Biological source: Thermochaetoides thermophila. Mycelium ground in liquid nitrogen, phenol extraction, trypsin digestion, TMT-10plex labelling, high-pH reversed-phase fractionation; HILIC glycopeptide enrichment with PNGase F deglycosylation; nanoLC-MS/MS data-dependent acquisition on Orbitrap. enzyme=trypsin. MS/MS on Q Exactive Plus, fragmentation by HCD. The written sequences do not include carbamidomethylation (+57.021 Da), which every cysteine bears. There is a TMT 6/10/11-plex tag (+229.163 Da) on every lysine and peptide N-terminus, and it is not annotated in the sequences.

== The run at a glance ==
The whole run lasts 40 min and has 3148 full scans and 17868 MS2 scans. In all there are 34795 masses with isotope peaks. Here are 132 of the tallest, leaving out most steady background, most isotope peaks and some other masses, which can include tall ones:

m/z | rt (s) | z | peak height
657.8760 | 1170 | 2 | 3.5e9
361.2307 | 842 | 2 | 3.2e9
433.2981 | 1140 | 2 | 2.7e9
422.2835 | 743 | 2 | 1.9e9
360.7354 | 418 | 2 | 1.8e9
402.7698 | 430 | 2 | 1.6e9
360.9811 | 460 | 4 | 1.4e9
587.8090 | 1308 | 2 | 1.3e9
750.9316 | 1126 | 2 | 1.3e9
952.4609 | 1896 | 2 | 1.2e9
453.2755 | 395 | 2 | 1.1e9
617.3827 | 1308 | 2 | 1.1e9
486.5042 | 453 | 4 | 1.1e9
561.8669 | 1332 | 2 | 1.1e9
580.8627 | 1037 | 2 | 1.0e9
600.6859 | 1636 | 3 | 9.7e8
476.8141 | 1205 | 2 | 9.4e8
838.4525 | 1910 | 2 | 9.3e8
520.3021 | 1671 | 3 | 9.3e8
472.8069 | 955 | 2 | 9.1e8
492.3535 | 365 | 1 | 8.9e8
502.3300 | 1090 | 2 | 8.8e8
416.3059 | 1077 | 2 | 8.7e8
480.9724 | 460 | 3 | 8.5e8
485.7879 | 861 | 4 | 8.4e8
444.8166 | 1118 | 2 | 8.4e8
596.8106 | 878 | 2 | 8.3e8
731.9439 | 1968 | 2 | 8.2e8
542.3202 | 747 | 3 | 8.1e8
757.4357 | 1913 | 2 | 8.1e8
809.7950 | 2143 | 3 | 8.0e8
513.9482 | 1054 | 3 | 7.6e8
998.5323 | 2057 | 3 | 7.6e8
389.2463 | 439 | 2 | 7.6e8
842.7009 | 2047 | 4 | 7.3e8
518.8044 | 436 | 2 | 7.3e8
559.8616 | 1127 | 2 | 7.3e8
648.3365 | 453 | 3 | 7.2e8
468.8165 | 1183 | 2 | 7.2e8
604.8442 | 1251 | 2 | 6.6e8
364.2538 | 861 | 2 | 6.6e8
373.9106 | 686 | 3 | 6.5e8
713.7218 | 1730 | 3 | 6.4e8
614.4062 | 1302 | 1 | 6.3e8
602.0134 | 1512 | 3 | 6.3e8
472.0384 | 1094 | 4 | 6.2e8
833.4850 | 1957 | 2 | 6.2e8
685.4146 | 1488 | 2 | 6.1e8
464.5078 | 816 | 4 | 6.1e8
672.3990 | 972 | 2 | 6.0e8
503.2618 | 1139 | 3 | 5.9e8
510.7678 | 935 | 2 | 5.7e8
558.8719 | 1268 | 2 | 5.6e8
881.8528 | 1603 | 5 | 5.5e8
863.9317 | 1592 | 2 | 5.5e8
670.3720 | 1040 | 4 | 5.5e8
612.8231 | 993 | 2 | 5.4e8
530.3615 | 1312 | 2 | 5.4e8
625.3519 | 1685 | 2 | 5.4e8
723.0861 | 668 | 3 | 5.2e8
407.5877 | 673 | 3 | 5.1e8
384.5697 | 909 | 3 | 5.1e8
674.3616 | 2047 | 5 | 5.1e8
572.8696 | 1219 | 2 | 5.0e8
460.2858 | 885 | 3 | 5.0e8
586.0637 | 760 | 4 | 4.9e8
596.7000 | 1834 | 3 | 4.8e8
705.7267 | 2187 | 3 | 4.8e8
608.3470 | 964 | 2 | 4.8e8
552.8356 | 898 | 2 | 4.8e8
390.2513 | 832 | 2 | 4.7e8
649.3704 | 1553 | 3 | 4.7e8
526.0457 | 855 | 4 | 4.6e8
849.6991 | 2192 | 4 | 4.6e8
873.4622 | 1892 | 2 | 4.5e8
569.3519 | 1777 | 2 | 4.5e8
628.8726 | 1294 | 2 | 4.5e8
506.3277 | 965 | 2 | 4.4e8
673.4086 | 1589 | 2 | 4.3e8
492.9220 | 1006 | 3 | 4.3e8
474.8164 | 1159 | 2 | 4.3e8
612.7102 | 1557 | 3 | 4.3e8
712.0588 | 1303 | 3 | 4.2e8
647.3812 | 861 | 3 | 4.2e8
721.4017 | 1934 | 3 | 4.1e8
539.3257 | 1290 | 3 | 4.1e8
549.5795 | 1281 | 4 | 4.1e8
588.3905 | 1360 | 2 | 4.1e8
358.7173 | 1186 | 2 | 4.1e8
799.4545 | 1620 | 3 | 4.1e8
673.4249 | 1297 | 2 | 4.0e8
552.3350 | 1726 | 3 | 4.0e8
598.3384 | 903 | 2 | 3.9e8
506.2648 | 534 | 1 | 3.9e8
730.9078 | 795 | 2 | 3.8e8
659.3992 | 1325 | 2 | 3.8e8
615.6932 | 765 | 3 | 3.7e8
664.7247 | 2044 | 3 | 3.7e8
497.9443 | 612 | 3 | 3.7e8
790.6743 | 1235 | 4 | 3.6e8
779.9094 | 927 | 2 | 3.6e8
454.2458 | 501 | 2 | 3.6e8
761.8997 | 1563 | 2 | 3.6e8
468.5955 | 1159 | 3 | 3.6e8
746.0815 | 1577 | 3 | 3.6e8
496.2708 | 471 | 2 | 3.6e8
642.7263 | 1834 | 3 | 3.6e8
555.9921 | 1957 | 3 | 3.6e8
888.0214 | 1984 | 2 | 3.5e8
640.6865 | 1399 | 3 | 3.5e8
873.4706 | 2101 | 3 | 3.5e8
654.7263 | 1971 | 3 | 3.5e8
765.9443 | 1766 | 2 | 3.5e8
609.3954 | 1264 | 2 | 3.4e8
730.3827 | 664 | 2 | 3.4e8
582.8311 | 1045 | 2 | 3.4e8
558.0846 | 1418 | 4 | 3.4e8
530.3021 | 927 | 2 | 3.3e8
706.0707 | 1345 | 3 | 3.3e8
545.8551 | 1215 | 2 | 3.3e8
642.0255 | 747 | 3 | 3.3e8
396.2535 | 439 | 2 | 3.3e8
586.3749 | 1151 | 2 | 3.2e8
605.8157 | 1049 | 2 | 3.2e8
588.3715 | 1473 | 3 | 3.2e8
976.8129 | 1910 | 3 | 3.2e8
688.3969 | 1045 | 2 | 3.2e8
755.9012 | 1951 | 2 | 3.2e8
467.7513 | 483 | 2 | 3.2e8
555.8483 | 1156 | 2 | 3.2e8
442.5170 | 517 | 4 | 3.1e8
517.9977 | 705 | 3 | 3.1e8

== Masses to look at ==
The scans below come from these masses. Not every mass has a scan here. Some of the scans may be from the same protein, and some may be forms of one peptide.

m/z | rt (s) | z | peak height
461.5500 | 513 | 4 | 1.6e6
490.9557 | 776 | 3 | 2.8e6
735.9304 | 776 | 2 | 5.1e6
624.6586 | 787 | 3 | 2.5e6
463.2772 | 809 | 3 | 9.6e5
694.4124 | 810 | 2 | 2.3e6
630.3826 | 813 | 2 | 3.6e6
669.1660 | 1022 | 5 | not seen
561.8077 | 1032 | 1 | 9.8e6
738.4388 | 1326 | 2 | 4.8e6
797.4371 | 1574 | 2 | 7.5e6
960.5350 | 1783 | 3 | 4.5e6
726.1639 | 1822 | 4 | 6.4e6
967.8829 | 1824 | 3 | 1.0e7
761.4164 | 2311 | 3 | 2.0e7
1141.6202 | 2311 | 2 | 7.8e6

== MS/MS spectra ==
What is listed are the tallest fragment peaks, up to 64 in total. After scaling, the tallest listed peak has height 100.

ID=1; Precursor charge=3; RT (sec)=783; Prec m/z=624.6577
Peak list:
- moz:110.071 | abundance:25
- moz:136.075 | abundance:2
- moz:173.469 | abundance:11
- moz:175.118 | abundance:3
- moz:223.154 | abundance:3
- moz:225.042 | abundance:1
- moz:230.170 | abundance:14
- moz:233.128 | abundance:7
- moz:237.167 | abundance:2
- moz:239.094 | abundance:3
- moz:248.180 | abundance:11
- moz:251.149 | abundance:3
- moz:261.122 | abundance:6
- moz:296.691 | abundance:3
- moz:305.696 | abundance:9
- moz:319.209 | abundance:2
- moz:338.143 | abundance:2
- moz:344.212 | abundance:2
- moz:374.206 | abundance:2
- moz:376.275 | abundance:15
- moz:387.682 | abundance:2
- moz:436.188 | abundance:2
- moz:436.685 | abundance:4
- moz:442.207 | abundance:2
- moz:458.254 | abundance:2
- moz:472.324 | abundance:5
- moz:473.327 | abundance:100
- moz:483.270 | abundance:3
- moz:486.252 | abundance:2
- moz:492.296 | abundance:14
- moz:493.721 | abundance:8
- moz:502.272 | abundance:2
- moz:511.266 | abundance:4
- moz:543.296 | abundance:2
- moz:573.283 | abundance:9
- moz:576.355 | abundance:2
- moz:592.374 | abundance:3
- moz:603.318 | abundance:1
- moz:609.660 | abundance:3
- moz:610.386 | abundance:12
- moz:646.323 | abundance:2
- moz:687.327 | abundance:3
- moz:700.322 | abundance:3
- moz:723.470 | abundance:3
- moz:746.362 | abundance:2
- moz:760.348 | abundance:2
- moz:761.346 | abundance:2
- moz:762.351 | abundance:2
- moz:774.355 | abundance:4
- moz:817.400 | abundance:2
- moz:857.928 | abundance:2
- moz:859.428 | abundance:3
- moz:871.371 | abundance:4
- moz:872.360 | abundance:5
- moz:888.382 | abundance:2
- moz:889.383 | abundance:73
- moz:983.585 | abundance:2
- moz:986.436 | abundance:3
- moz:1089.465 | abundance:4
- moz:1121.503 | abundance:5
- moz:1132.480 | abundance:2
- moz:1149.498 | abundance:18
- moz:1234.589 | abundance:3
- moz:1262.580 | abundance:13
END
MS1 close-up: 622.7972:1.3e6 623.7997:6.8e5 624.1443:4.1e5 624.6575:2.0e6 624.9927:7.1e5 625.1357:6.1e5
Annotation:
376.275 → y1 +K
473.327 → y2 +P
237.167 → y2²⁺
610.386 → y3 +H
305.696 → y3²⁺
723.470 → y4 +L
983.585 → y6 +PY
492.296 → y6²⁺
344.212 → b1 +N
458.254 → b2 +N
573.283 → b3 +D
687.327 → b4 +N
774.355 → b5 +S
889.383 → b6 +D
986.436 → b7 +P
1149.498 → b8 +Y
1262.580 → b9 +L
700.322 → b10²⁺ +H
592.374 → y3-H2O
871.371 → b6-H2O
872.360 → b6-NH3
1132.480 → b8-NH3
746.362 → a5
1121.503 → a8
1234.589 → a9
223.154 → int LH-CO
233.128 → int PY-CO
251.149 → int LH
261.122 → int PY
374.206 → int PYL
511.266 → int PYLH
110.071 → imm(H)
136.075 → imm(Y)
230.170 → intact tag
Putative IDs:
#1 NNDNSDPYLHPK - very strong

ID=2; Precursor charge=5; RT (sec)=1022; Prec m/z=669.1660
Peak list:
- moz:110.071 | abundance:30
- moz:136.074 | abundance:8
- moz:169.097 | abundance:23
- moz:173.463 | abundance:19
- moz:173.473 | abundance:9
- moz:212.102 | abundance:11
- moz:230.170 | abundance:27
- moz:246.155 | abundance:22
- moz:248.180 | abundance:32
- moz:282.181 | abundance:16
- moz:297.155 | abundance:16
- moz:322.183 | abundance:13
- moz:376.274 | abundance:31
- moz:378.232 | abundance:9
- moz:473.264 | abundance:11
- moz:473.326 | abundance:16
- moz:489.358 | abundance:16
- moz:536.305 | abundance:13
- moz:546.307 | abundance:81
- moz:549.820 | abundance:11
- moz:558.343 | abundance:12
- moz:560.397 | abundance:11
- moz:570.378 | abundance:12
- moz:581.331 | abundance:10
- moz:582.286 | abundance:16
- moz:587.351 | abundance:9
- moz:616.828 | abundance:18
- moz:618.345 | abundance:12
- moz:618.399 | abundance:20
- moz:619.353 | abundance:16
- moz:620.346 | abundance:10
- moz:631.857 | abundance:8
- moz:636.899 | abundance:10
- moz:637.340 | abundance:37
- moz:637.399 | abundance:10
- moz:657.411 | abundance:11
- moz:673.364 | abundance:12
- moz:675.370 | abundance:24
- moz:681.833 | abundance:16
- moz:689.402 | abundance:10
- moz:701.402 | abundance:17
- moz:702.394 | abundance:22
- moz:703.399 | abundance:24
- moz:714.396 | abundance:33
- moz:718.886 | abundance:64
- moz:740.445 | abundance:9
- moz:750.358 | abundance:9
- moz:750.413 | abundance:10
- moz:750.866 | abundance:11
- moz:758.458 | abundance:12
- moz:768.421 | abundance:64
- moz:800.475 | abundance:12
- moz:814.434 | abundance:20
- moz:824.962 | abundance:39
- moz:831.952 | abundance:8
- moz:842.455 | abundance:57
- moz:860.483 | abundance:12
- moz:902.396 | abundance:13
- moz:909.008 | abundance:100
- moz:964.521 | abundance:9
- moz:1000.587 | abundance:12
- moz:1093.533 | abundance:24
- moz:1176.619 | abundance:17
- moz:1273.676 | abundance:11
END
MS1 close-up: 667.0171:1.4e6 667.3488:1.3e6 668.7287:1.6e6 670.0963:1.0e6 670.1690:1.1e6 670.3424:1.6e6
Annotation: -
Putative IDs: no reliable match

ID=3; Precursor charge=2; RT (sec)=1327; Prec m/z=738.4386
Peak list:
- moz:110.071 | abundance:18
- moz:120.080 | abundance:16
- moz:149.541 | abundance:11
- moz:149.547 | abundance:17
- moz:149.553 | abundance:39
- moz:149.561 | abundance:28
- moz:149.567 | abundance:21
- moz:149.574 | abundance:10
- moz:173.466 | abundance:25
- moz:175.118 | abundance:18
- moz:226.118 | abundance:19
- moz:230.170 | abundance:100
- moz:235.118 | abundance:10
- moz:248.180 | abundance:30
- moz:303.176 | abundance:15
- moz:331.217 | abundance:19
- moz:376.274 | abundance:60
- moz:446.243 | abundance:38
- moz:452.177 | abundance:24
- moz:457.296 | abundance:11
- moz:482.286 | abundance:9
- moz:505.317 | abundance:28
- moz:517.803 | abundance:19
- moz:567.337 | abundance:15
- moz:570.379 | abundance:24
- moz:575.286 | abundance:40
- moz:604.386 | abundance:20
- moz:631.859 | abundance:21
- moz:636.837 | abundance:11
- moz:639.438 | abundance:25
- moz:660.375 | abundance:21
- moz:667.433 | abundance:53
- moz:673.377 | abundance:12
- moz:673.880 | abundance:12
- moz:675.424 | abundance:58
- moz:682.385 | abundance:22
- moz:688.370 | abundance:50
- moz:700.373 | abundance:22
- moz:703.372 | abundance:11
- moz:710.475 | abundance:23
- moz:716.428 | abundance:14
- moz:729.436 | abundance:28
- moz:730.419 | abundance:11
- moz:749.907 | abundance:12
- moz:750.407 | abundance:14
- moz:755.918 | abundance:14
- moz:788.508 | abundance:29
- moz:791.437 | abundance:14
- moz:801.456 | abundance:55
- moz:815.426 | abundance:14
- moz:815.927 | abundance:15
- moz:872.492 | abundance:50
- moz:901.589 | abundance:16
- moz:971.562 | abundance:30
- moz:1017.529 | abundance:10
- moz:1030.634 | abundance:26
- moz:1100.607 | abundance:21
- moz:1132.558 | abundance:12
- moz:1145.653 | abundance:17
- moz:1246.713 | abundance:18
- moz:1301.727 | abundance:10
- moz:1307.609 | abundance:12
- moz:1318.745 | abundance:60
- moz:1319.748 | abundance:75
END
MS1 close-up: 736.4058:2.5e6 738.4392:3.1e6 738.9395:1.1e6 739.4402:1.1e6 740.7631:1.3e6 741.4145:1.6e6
Annotation:
376.274 → y1 +K
505.317 → y2 +E
604.386 → y3 +V
675.424 → y4 +A
788.508 → y5 +I
901.589 → y6 +L
1030.634 → y7 +E
1145.653 → y8 +D
331.217 → b1 +T
446.243 → b2 +D
575.286 → b3 +E
688.370 → b4 +L
801.456 → b5 +I
872.492 → b6 +A
971.562 → b7 +V
1100.607 → b8 +E
660.375 → a4
729.436 → p-H2O²⁺
230.170 → intact tag
Putative IDs:
#1 TDELIAVEK - very strong

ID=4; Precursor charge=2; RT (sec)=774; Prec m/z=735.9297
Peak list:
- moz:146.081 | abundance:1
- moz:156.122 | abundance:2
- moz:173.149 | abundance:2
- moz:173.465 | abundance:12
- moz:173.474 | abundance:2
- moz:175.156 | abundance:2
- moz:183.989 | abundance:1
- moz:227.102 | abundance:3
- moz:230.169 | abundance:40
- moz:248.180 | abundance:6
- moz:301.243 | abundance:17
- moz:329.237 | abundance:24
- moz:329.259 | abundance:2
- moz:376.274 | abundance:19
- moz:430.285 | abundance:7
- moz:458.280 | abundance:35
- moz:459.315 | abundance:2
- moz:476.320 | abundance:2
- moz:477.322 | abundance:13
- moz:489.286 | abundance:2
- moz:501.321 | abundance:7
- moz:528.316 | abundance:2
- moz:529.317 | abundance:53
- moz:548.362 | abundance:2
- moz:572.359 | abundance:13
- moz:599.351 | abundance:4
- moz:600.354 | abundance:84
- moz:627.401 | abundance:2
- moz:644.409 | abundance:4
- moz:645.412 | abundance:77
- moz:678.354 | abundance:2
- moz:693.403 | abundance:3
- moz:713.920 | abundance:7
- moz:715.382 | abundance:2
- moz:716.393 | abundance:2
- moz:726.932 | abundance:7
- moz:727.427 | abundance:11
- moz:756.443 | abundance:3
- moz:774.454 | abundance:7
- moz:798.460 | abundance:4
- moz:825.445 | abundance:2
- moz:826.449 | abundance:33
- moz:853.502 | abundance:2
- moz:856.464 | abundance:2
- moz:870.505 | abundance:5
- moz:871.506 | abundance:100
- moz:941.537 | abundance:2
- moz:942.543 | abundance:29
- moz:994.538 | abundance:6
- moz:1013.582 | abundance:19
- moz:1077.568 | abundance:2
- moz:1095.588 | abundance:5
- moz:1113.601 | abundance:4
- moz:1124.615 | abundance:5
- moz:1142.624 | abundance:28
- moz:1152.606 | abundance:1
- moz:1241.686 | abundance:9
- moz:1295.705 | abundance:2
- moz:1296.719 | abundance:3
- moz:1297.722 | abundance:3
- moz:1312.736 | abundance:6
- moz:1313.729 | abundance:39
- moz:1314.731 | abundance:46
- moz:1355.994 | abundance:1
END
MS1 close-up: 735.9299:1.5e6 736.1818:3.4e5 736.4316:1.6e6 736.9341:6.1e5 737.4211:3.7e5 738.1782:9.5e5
Annotation:
376.274 → y1 +K
477.322 → y2 +T
548.362 → y3 +A
645.412 → y4 +P
774.454 → y5 +E
871.506 → y6 +P
942.543 → y7 +A
1013.582 → y8 +A
1142.624 → y9 +E
329.237 → b1 +V
458.280 → b2 +E
529.317 → b3 +A
600.354 → b4 +A
826.449 → b6 +PE
994.538 → b8 +PA
1095.588 → b9 +T
459.315 → y2-H2O
627.401 → y4-H2O
756.443 → y5-H2O
853.502 → y6-H2O
1124.615 → y9-H2O
1077.568 → b9-H2O
301.243 → a1
430.285 → a2
501.321 → a3
572.359 → a4
726.932 → p-H2O²⁺
227.102 → int PE
230.169 → intact tag
727.427 → p-H2O²⁺+i
Putative IDs:
#1 VEAAPEPATK - very strong

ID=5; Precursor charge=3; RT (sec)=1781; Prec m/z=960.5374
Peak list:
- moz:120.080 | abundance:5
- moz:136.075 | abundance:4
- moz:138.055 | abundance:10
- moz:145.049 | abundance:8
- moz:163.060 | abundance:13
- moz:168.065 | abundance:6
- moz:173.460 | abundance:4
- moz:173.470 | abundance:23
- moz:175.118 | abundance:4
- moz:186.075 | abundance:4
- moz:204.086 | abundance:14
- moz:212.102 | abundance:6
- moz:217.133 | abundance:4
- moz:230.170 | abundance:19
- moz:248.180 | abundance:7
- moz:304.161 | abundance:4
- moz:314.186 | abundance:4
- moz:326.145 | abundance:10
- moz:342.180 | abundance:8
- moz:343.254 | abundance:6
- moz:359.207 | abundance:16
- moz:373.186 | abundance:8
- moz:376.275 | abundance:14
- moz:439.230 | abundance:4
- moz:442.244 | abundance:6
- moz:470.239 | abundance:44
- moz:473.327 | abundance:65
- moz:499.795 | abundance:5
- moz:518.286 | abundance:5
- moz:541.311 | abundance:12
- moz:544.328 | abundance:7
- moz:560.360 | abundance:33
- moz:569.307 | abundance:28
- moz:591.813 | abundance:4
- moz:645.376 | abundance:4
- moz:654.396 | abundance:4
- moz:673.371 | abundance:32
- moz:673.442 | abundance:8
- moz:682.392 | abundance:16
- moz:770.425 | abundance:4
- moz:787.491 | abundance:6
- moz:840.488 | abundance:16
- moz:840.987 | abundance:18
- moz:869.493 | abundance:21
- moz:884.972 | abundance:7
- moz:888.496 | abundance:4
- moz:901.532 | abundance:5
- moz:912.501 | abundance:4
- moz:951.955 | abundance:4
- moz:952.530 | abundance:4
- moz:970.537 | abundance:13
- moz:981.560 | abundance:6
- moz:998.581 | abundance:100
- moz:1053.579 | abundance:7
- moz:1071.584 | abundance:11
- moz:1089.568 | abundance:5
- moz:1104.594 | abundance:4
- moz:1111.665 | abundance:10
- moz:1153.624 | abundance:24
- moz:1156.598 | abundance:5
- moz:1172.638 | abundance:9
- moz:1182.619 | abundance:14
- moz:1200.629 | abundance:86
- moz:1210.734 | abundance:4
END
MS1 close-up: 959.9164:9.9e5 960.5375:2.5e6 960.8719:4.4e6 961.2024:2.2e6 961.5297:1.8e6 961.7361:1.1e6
Annotation:
376.275 → y1 +K
473.327 → y2 +P
560.360 → y3 +S
673.442 → y4 +L
787.491 → y5 +N
901.532 → y6 +N
998.581 → y7 +P
499.795 → y7²⁺
1111.665 → y8 +I
1210.734 → y9 +V
840.488 → y13²⁺
544.328 → b3 +SLN
673.371 → b4 +E
770.425 → b5 +P
869.493 → b6 +V
970.537 → b7 +T
1071.584 → b8 +T
1200.629 → b9 +E
981.560 → y7-NH3
952.530 → b7-H2O
1053.579 → b8-H2O
1182.619 → b9-H2O
645.376 → a4
1172.638 → a9
212.102 → int PN
326.145 → int PNN
342.180 → int PPF
373.186 → int PFQ
439.230 → int IPNN
470.239 → int PPFQ
569.307 → int PPFQV
682.392 → int PPFQVI
120.080 → imm(F)
230.170 → intact tag
840.987 → y13²⁺+i
Putative IDs:
#1 SLNEPVTTEPPFQVIPNNLSPK - very strong

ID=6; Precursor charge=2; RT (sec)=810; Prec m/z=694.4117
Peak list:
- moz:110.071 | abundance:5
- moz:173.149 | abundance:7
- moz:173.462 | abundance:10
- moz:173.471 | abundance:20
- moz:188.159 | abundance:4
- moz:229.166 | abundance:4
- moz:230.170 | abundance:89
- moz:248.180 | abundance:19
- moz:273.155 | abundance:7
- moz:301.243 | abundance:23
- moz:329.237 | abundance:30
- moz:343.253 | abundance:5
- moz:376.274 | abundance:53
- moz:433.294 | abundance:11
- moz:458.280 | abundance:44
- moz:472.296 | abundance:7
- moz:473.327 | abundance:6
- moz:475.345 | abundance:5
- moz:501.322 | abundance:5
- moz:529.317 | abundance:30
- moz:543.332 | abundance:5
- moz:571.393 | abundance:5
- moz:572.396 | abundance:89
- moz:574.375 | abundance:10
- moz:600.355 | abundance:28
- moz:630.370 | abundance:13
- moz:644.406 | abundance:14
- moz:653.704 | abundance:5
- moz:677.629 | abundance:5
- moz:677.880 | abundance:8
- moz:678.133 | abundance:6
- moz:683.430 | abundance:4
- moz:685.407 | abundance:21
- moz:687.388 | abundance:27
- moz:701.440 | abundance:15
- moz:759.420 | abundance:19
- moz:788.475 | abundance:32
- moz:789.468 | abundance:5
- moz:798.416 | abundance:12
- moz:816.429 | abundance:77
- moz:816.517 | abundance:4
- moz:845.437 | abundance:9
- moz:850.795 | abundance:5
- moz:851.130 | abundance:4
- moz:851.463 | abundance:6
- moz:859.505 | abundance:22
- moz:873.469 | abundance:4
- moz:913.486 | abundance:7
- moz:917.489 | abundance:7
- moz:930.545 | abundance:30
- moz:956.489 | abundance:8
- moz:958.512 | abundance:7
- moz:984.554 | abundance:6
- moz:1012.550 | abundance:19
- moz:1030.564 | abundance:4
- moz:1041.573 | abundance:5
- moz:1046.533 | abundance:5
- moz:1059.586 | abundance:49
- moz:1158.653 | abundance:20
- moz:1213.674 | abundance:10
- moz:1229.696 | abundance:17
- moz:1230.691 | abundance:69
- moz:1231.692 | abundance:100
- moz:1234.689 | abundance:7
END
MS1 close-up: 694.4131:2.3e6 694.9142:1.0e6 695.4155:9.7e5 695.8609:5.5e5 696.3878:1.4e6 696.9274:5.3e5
Annotation:
376.274 → y1 +K
475.345 → y2 +V
572.396 → y3 +P
701.440 → y4 +E
788.475 → y5 +S
859.505 → y6 +A
930.545 → y7 +A
1059.586 → y8 +E
329.237 → b1 +V
458.280 → b2 +E
529.317 → b3 +A
600.355 → b4 +A
687.388 → b5 +S
816.429 → b6 +E
913.486 → b7 +P
1012.550 → b8 +V
683.430 → y4-H2O
1041.573 → y8-H2O
798.416 → b6-H2O
301.243 → a1
501.322 → a3
984.554 → a8
685.407 → p-H2O²⁺
230.170 → intact tag
Putative IDs:
#1 VEAASEPVK - very strong

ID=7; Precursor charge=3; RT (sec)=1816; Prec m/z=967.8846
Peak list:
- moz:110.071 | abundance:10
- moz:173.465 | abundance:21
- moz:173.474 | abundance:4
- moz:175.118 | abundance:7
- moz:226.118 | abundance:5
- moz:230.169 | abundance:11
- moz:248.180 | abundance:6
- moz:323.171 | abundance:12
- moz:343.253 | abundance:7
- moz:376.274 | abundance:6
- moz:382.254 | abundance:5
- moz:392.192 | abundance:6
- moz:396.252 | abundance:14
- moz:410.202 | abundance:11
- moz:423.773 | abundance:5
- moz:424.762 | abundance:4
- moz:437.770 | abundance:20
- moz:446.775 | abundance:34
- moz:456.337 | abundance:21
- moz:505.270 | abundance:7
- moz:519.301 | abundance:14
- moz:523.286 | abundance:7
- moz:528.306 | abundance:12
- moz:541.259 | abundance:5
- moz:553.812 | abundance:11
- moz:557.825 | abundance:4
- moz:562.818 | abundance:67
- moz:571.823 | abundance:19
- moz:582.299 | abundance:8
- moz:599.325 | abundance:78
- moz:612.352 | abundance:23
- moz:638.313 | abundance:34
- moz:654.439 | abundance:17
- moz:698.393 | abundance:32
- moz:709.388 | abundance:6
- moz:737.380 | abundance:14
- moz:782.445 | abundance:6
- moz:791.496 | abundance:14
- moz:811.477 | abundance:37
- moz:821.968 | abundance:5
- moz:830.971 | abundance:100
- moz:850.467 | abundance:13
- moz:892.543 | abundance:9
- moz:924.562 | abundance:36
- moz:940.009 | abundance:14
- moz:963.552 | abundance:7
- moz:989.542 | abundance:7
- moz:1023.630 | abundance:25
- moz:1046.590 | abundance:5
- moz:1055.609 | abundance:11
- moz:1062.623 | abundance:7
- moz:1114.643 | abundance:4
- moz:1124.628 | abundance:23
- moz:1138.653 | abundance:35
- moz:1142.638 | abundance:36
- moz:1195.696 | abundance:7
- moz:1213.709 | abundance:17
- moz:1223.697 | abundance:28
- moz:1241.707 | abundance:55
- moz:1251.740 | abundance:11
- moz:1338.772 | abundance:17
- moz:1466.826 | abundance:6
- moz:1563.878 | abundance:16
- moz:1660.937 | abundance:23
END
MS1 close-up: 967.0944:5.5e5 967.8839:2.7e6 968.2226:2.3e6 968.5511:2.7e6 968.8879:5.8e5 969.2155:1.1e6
Annotation:
175.118 → y1 +R
599.325 → y7
698.393 → y8 +V
811.477 → y9 +L
924.562 → y10 +L
1023.630 → y11 +V
1138.653 → y12 +D
1251.740 → y13 +I
1466.826 → y15 +QS
1660.937 → y17 +PP
830.971 → y17²⁺
343.253 → b1 +L
456.337 → b2 +L
654.439 → b4 +PT
791.496 → b5 +H
396.252 → b5²⁺
892.543 → b6 +T
446.775 → b6²⁺
1055.609 → b7 +Y
528.306 → b7²⁺
1142.638 → b8 +S
571.823 → b8²⁺
1241.707 → b9 +V
1563.878 → b12 +PPQ
782.445 → b12²⁺
940.009 → b15²⁺ +SID
989.542 → b16²⁺ +V
582.299 → y7-NH3
821.968 → y17-H2O²⁺
437.770 → b6-H2O²⁺
519.301 → b7-H2O²⁺
562.818 → b8-H2O²⁺
1223.697 → b9-H2O
612.352 → b9-H2O²⁺
1114.643 → a8
1213.709 → a9
226.118 → int PQ
323.171 → int PPQ
410.202 → int PPQS
523.286 → int PPQSI
541.259 → int PQSID
638.313 → int PPQSID
110.071 → imm(H)
230.169 → intact tag
Putative IDs:
#1 LLPTHTYSVPPQSIDVLLVPGGAAAR - very strong

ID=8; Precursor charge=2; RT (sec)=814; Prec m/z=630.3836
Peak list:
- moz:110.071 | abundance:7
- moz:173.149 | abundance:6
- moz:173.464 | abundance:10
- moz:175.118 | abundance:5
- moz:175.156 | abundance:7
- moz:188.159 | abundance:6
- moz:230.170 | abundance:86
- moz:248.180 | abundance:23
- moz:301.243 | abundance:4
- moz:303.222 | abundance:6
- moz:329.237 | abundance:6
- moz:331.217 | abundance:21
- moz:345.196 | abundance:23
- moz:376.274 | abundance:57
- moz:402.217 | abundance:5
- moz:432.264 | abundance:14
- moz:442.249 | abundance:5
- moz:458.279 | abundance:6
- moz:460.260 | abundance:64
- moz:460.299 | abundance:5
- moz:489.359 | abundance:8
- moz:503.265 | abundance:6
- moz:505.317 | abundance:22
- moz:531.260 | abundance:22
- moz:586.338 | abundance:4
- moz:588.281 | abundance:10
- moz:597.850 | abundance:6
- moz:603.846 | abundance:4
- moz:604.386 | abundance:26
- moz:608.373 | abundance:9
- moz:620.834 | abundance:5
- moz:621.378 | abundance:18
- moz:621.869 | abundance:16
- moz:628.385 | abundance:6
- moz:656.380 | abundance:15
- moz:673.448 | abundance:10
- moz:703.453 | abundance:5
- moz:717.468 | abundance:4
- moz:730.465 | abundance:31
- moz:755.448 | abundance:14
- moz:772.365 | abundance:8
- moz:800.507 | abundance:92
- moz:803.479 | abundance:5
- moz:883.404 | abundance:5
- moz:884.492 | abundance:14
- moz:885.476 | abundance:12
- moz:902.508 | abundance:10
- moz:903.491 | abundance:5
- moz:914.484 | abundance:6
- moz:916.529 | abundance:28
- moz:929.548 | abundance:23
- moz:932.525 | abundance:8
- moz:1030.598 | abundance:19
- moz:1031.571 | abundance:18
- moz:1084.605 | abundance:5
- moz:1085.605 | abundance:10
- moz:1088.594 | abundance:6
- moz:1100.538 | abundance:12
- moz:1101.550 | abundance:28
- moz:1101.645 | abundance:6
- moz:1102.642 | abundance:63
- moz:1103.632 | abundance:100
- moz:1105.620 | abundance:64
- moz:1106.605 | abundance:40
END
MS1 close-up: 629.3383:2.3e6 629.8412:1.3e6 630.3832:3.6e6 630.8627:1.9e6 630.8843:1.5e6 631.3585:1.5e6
Annotation:
376.274 → y1 +K
505.317 → y2 +E
604.386 → y3 +V
703.453 → y4 +V
800.507 → y5 +P
929.548 → y6 +E
331.217 → b1 +T
460.260 → b2 +E
656.380 → b4 +PV
755.448 → b5 +V
884.492 → b6 +E
442.249 → b2-H2O
303.222 → a1
432.264 → a2
628.385 → a4
621.378 → p-H2O²⁺
621.869 → p-NH3²⁺
230.170 → intact tag
Putative IDs:
#1 TEPVVEK - very strong

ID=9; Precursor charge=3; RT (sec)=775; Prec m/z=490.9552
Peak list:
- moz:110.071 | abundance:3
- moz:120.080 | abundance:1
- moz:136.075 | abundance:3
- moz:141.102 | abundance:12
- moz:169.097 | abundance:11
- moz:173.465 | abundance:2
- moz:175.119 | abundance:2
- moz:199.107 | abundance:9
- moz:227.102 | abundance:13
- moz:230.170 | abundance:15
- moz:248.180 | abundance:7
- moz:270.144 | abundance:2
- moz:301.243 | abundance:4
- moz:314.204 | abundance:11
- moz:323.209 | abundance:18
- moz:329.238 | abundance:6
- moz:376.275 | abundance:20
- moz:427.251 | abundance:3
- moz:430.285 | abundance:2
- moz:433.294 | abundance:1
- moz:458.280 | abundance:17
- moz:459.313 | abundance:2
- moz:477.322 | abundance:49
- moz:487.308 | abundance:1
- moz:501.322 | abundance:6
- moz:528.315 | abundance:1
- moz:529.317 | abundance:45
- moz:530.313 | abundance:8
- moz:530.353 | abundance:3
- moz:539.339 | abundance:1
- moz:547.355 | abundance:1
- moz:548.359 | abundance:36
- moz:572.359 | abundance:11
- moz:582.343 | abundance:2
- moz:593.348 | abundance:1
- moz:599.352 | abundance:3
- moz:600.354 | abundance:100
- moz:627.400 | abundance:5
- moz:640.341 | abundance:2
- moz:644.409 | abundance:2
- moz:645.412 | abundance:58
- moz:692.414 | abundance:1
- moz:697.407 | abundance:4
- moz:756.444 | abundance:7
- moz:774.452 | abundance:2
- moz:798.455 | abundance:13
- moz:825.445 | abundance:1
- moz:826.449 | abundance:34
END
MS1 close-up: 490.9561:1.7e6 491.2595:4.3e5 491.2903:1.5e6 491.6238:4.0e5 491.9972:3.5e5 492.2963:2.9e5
The same neutral mass as scan 4, in a different charge state and at about the same time. Recurring here: that scan's b3, b4, b6, y1, y2, y3, y4 and y5.
Annotation:
376.275 → y1 +K
477.322 → y2 +T
548.359 → y3 +A
645.412 → y4 +P
323.209 → y4²⁺
774.452 → y5 +E
329.238 → b1 +V
458.280 → b2 +E
529.317 → b3 +A
600.354 → b4 +A
697.407 → b5 +P
826.449 → b6 +E
459.313 → y2-H2O
530.353 → y3-H2O
627.400 → y4-H2O
314.204 → y4-H2O²⁺
756.444 → y5-H2O
427.251 → y6-H2O²⁺
582.343 → b4-H2O
301.243 → a1
430.285 → a2
501.322 → a3
572.359 → a4
798.455 → a6
141.102 → int AP-CO
169.097 → int AP
199.107 → int PE-CO
227.102 → int PE
270.144 → int PAT
230.170 → intact tag
Putative IDs:
#1 VEAAPEPATK - very strong

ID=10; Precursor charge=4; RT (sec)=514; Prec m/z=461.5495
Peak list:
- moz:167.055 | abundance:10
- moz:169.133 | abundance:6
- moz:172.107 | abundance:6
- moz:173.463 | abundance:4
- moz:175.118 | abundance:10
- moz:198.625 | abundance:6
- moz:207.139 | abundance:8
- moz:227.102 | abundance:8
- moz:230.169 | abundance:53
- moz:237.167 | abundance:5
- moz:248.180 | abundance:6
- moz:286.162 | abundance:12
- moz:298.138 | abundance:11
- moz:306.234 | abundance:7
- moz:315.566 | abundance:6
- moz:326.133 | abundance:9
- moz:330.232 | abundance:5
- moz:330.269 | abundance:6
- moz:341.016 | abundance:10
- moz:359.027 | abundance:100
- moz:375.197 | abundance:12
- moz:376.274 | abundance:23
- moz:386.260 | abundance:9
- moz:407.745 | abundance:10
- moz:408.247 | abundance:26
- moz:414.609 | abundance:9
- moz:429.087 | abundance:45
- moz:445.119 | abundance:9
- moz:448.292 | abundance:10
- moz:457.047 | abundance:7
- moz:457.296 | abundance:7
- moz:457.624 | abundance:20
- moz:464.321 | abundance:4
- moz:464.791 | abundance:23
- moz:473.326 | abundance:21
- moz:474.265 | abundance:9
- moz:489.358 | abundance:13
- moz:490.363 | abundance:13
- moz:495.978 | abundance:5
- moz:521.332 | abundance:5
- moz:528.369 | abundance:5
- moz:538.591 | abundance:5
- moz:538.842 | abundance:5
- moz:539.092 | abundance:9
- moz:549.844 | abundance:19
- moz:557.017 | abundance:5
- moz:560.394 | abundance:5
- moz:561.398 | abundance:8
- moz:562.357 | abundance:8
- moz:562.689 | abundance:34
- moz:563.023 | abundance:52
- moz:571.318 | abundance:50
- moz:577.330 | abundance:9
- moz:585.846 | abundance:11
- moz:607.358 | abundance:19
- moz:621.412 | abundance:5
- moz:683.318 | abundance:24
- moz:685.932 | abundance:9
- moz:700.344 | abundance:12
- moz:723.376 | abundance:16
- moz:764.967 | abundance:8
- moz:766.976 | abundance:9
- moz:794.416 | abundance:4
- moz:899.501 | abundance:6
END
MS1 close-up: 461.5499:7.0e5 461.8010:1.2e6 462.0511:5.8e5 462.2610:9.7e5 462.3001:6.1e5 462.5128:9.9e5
Annotation:
376.274 → y1 +K
473.326 → y2 +P
237.167 → y2²⁺
899.501 → y6
315.566 → b2³⁺ +KK
621.412 → b5²⁺ +PAE
414.609 → b5³⁺
685.932 → b6²⁺ +E
457.624 → b6³⁺
457.047 → p-H2O⁴⁺
457.296 → p-NH3⁴⁺
230.169 → intact tag
Putative IDs:
#1 KKPAEEPK - strong

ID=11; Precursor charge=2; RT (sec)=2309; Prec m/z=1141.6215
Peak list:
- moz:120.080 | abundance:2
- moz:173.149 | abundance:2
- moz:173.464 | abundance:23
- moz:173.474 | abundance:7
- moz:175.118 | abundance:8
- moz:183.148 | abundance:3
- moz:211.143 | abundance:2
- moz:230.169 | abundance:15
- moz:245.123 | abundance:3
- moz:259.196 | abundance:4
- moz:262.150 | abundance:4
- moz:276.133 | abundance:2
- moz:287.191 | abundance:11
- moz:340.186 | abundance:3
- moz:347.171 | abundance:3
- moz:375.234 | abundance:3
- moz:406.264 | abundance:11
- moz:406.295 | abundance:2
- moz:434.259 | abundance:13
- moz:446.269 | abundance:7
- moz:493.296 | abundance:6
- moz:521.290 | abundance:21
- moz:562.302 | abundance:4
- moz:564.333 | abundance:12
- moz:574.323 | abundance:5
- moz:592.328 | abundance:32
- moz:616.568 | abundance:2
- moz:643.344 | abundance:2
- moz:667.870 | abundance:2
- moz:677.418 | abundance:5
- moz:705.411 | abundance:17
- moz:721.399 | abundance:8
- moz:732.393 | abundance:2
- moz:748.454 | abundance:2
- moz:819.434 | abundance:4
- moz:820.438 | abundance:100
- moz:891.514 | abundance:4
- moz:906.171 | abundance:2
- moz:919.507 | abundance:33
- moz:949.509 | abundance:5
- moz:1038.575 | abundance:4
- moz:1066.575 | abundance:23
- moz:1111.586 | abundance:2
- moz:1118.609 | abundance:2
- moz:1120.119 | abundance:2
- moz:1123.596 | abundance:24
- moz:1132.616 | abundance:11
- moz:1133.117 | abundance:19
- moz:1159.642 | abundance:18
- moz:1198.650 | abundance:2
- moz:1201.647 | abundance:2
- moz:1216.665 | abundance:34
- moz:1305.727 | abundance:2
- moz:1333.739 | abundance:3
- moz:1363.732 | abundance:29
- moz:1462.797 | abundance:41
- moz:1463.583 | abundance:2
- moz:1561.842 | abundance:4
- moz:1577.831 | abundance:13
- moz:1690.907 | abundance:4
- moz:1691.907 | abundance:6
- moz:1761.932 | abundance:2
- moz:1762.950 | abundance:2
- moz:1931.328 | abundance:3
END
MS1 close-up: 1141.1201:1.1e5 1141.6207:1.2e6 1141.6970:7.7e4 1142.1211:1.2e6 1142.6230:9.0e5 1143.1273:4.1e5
Annotation:
175.118 → y1 +R
262.150 → y2 +S
375.234 → y3 +L
446.269 → y4 +A
574.323 → y5 +Q
721.399 → y6 +F
949.509 → y8 +EV
1159.642 → y10 +PL
1216.665 → y11 +G
1363.732 → y12 +F
1577.831 → y14 +DV
1690.907 → y15 +L
287.191 → b1 +G
434.259 → b2 +F
521.290 → b3 +S
592.328 → b4 +A
705.411 → b5 +L
820.438 → b6 +D
919.507 → b7 +V
1066.575 → b8 +F
1123.596 → b9 +G
1333.739 → b11 +PL
1561.842 → b13 +EV
245.123 → y2-NH3
1198.650 → y11-H2O
259.196 → a1
406.264 → a2
493.296 → a3
564.333 → a4
677.418 → a5
891.514 → a7
1038.575 → a8
1132.616 → p-H2O²⁺
183.148 → int PL-CO
211.143 → int PL
276.133 → int FQ
340.186 → int PLE
347.171 → int FQA
120.080 → imm(F)
230.169 → intact tag
1133.117 → p-H2O²⁺+i
1691.907 → y15+i
Putative IDs:
#1 GFSALDVFGPLEVFQALSR - very strong

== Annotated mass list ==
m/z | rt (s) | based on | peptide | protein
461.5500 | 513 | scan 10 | KKPAEEPK | Uncharacterized protein (G0SDS5)
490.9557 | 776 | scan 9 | VEAAPEPATK | Uncharacterized protein (G0SDS5)
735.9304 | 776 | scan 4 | VEAAPEPATK | Uncharacterized protein (G0SDS5)
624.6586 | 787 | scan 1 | NNDNSDPYLHPK | Putative thij/pfpi family protein (G0RZ96)
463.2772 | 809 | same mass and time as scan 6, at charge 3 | VEAASEPVK | Uncharacterized protein (G0SDS5)
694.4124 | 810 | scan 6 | VEAASEPVK | Uncharacterized protein (G0SDS5)
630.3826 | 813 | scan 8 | TEPVVEK | Uncharacterized protein (G0SDS5)
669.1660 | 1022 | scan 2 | no label | -
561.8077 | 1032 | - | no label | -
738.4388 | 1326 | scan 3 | TDELIAVEK | Uncharacterized protein (G0SDS5)
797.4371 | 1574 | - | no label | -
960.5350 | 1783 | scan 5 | SLNEPVTTEPPFQVIPNNLSPK | Putative thij/pfpi family protein (G0RZ96)
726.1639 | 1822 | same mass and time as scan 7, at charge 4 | LLPTHTYSVPPQSIDVLLVPGGAAAR | Putative thij/pfpi family protein (G0RZ96)
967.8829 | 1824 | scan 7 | LLPTHTYSVPPQSIDVLLVPGGAAAR | Putative thij/pfpi family protein (G0RZ96)
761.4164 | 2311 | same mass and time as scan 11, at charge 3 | GFSALDVFGPLEVFQALSR | Putative thij/pfpi family protein (G0RZ96)
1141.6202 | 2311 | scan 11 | GFSALDVFGPLEVFQALSR | Putative thij/pfpi family protein (G0RZ96)

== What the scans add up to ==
- Scans 1, 5, 7 and 11: 4 peptides of Putative thij/pfpi family protein (CTHT_0002180, G0RZ96, Chaetomium thermophilum). These scans cover residues 68-86, 102-135 and 155-180 of its 305 residues.
- Scans 3, 4, 6, 8, 9 and 10: 5 peptides of Uncharacterized protein (CTHT_0052820, G0SDS5, Chaetomium thermophilum). These scans cover residues 1604-1613, 1818-1824, 2097-2104, 4182-4190 and 5074-5082 of its 6883 residues.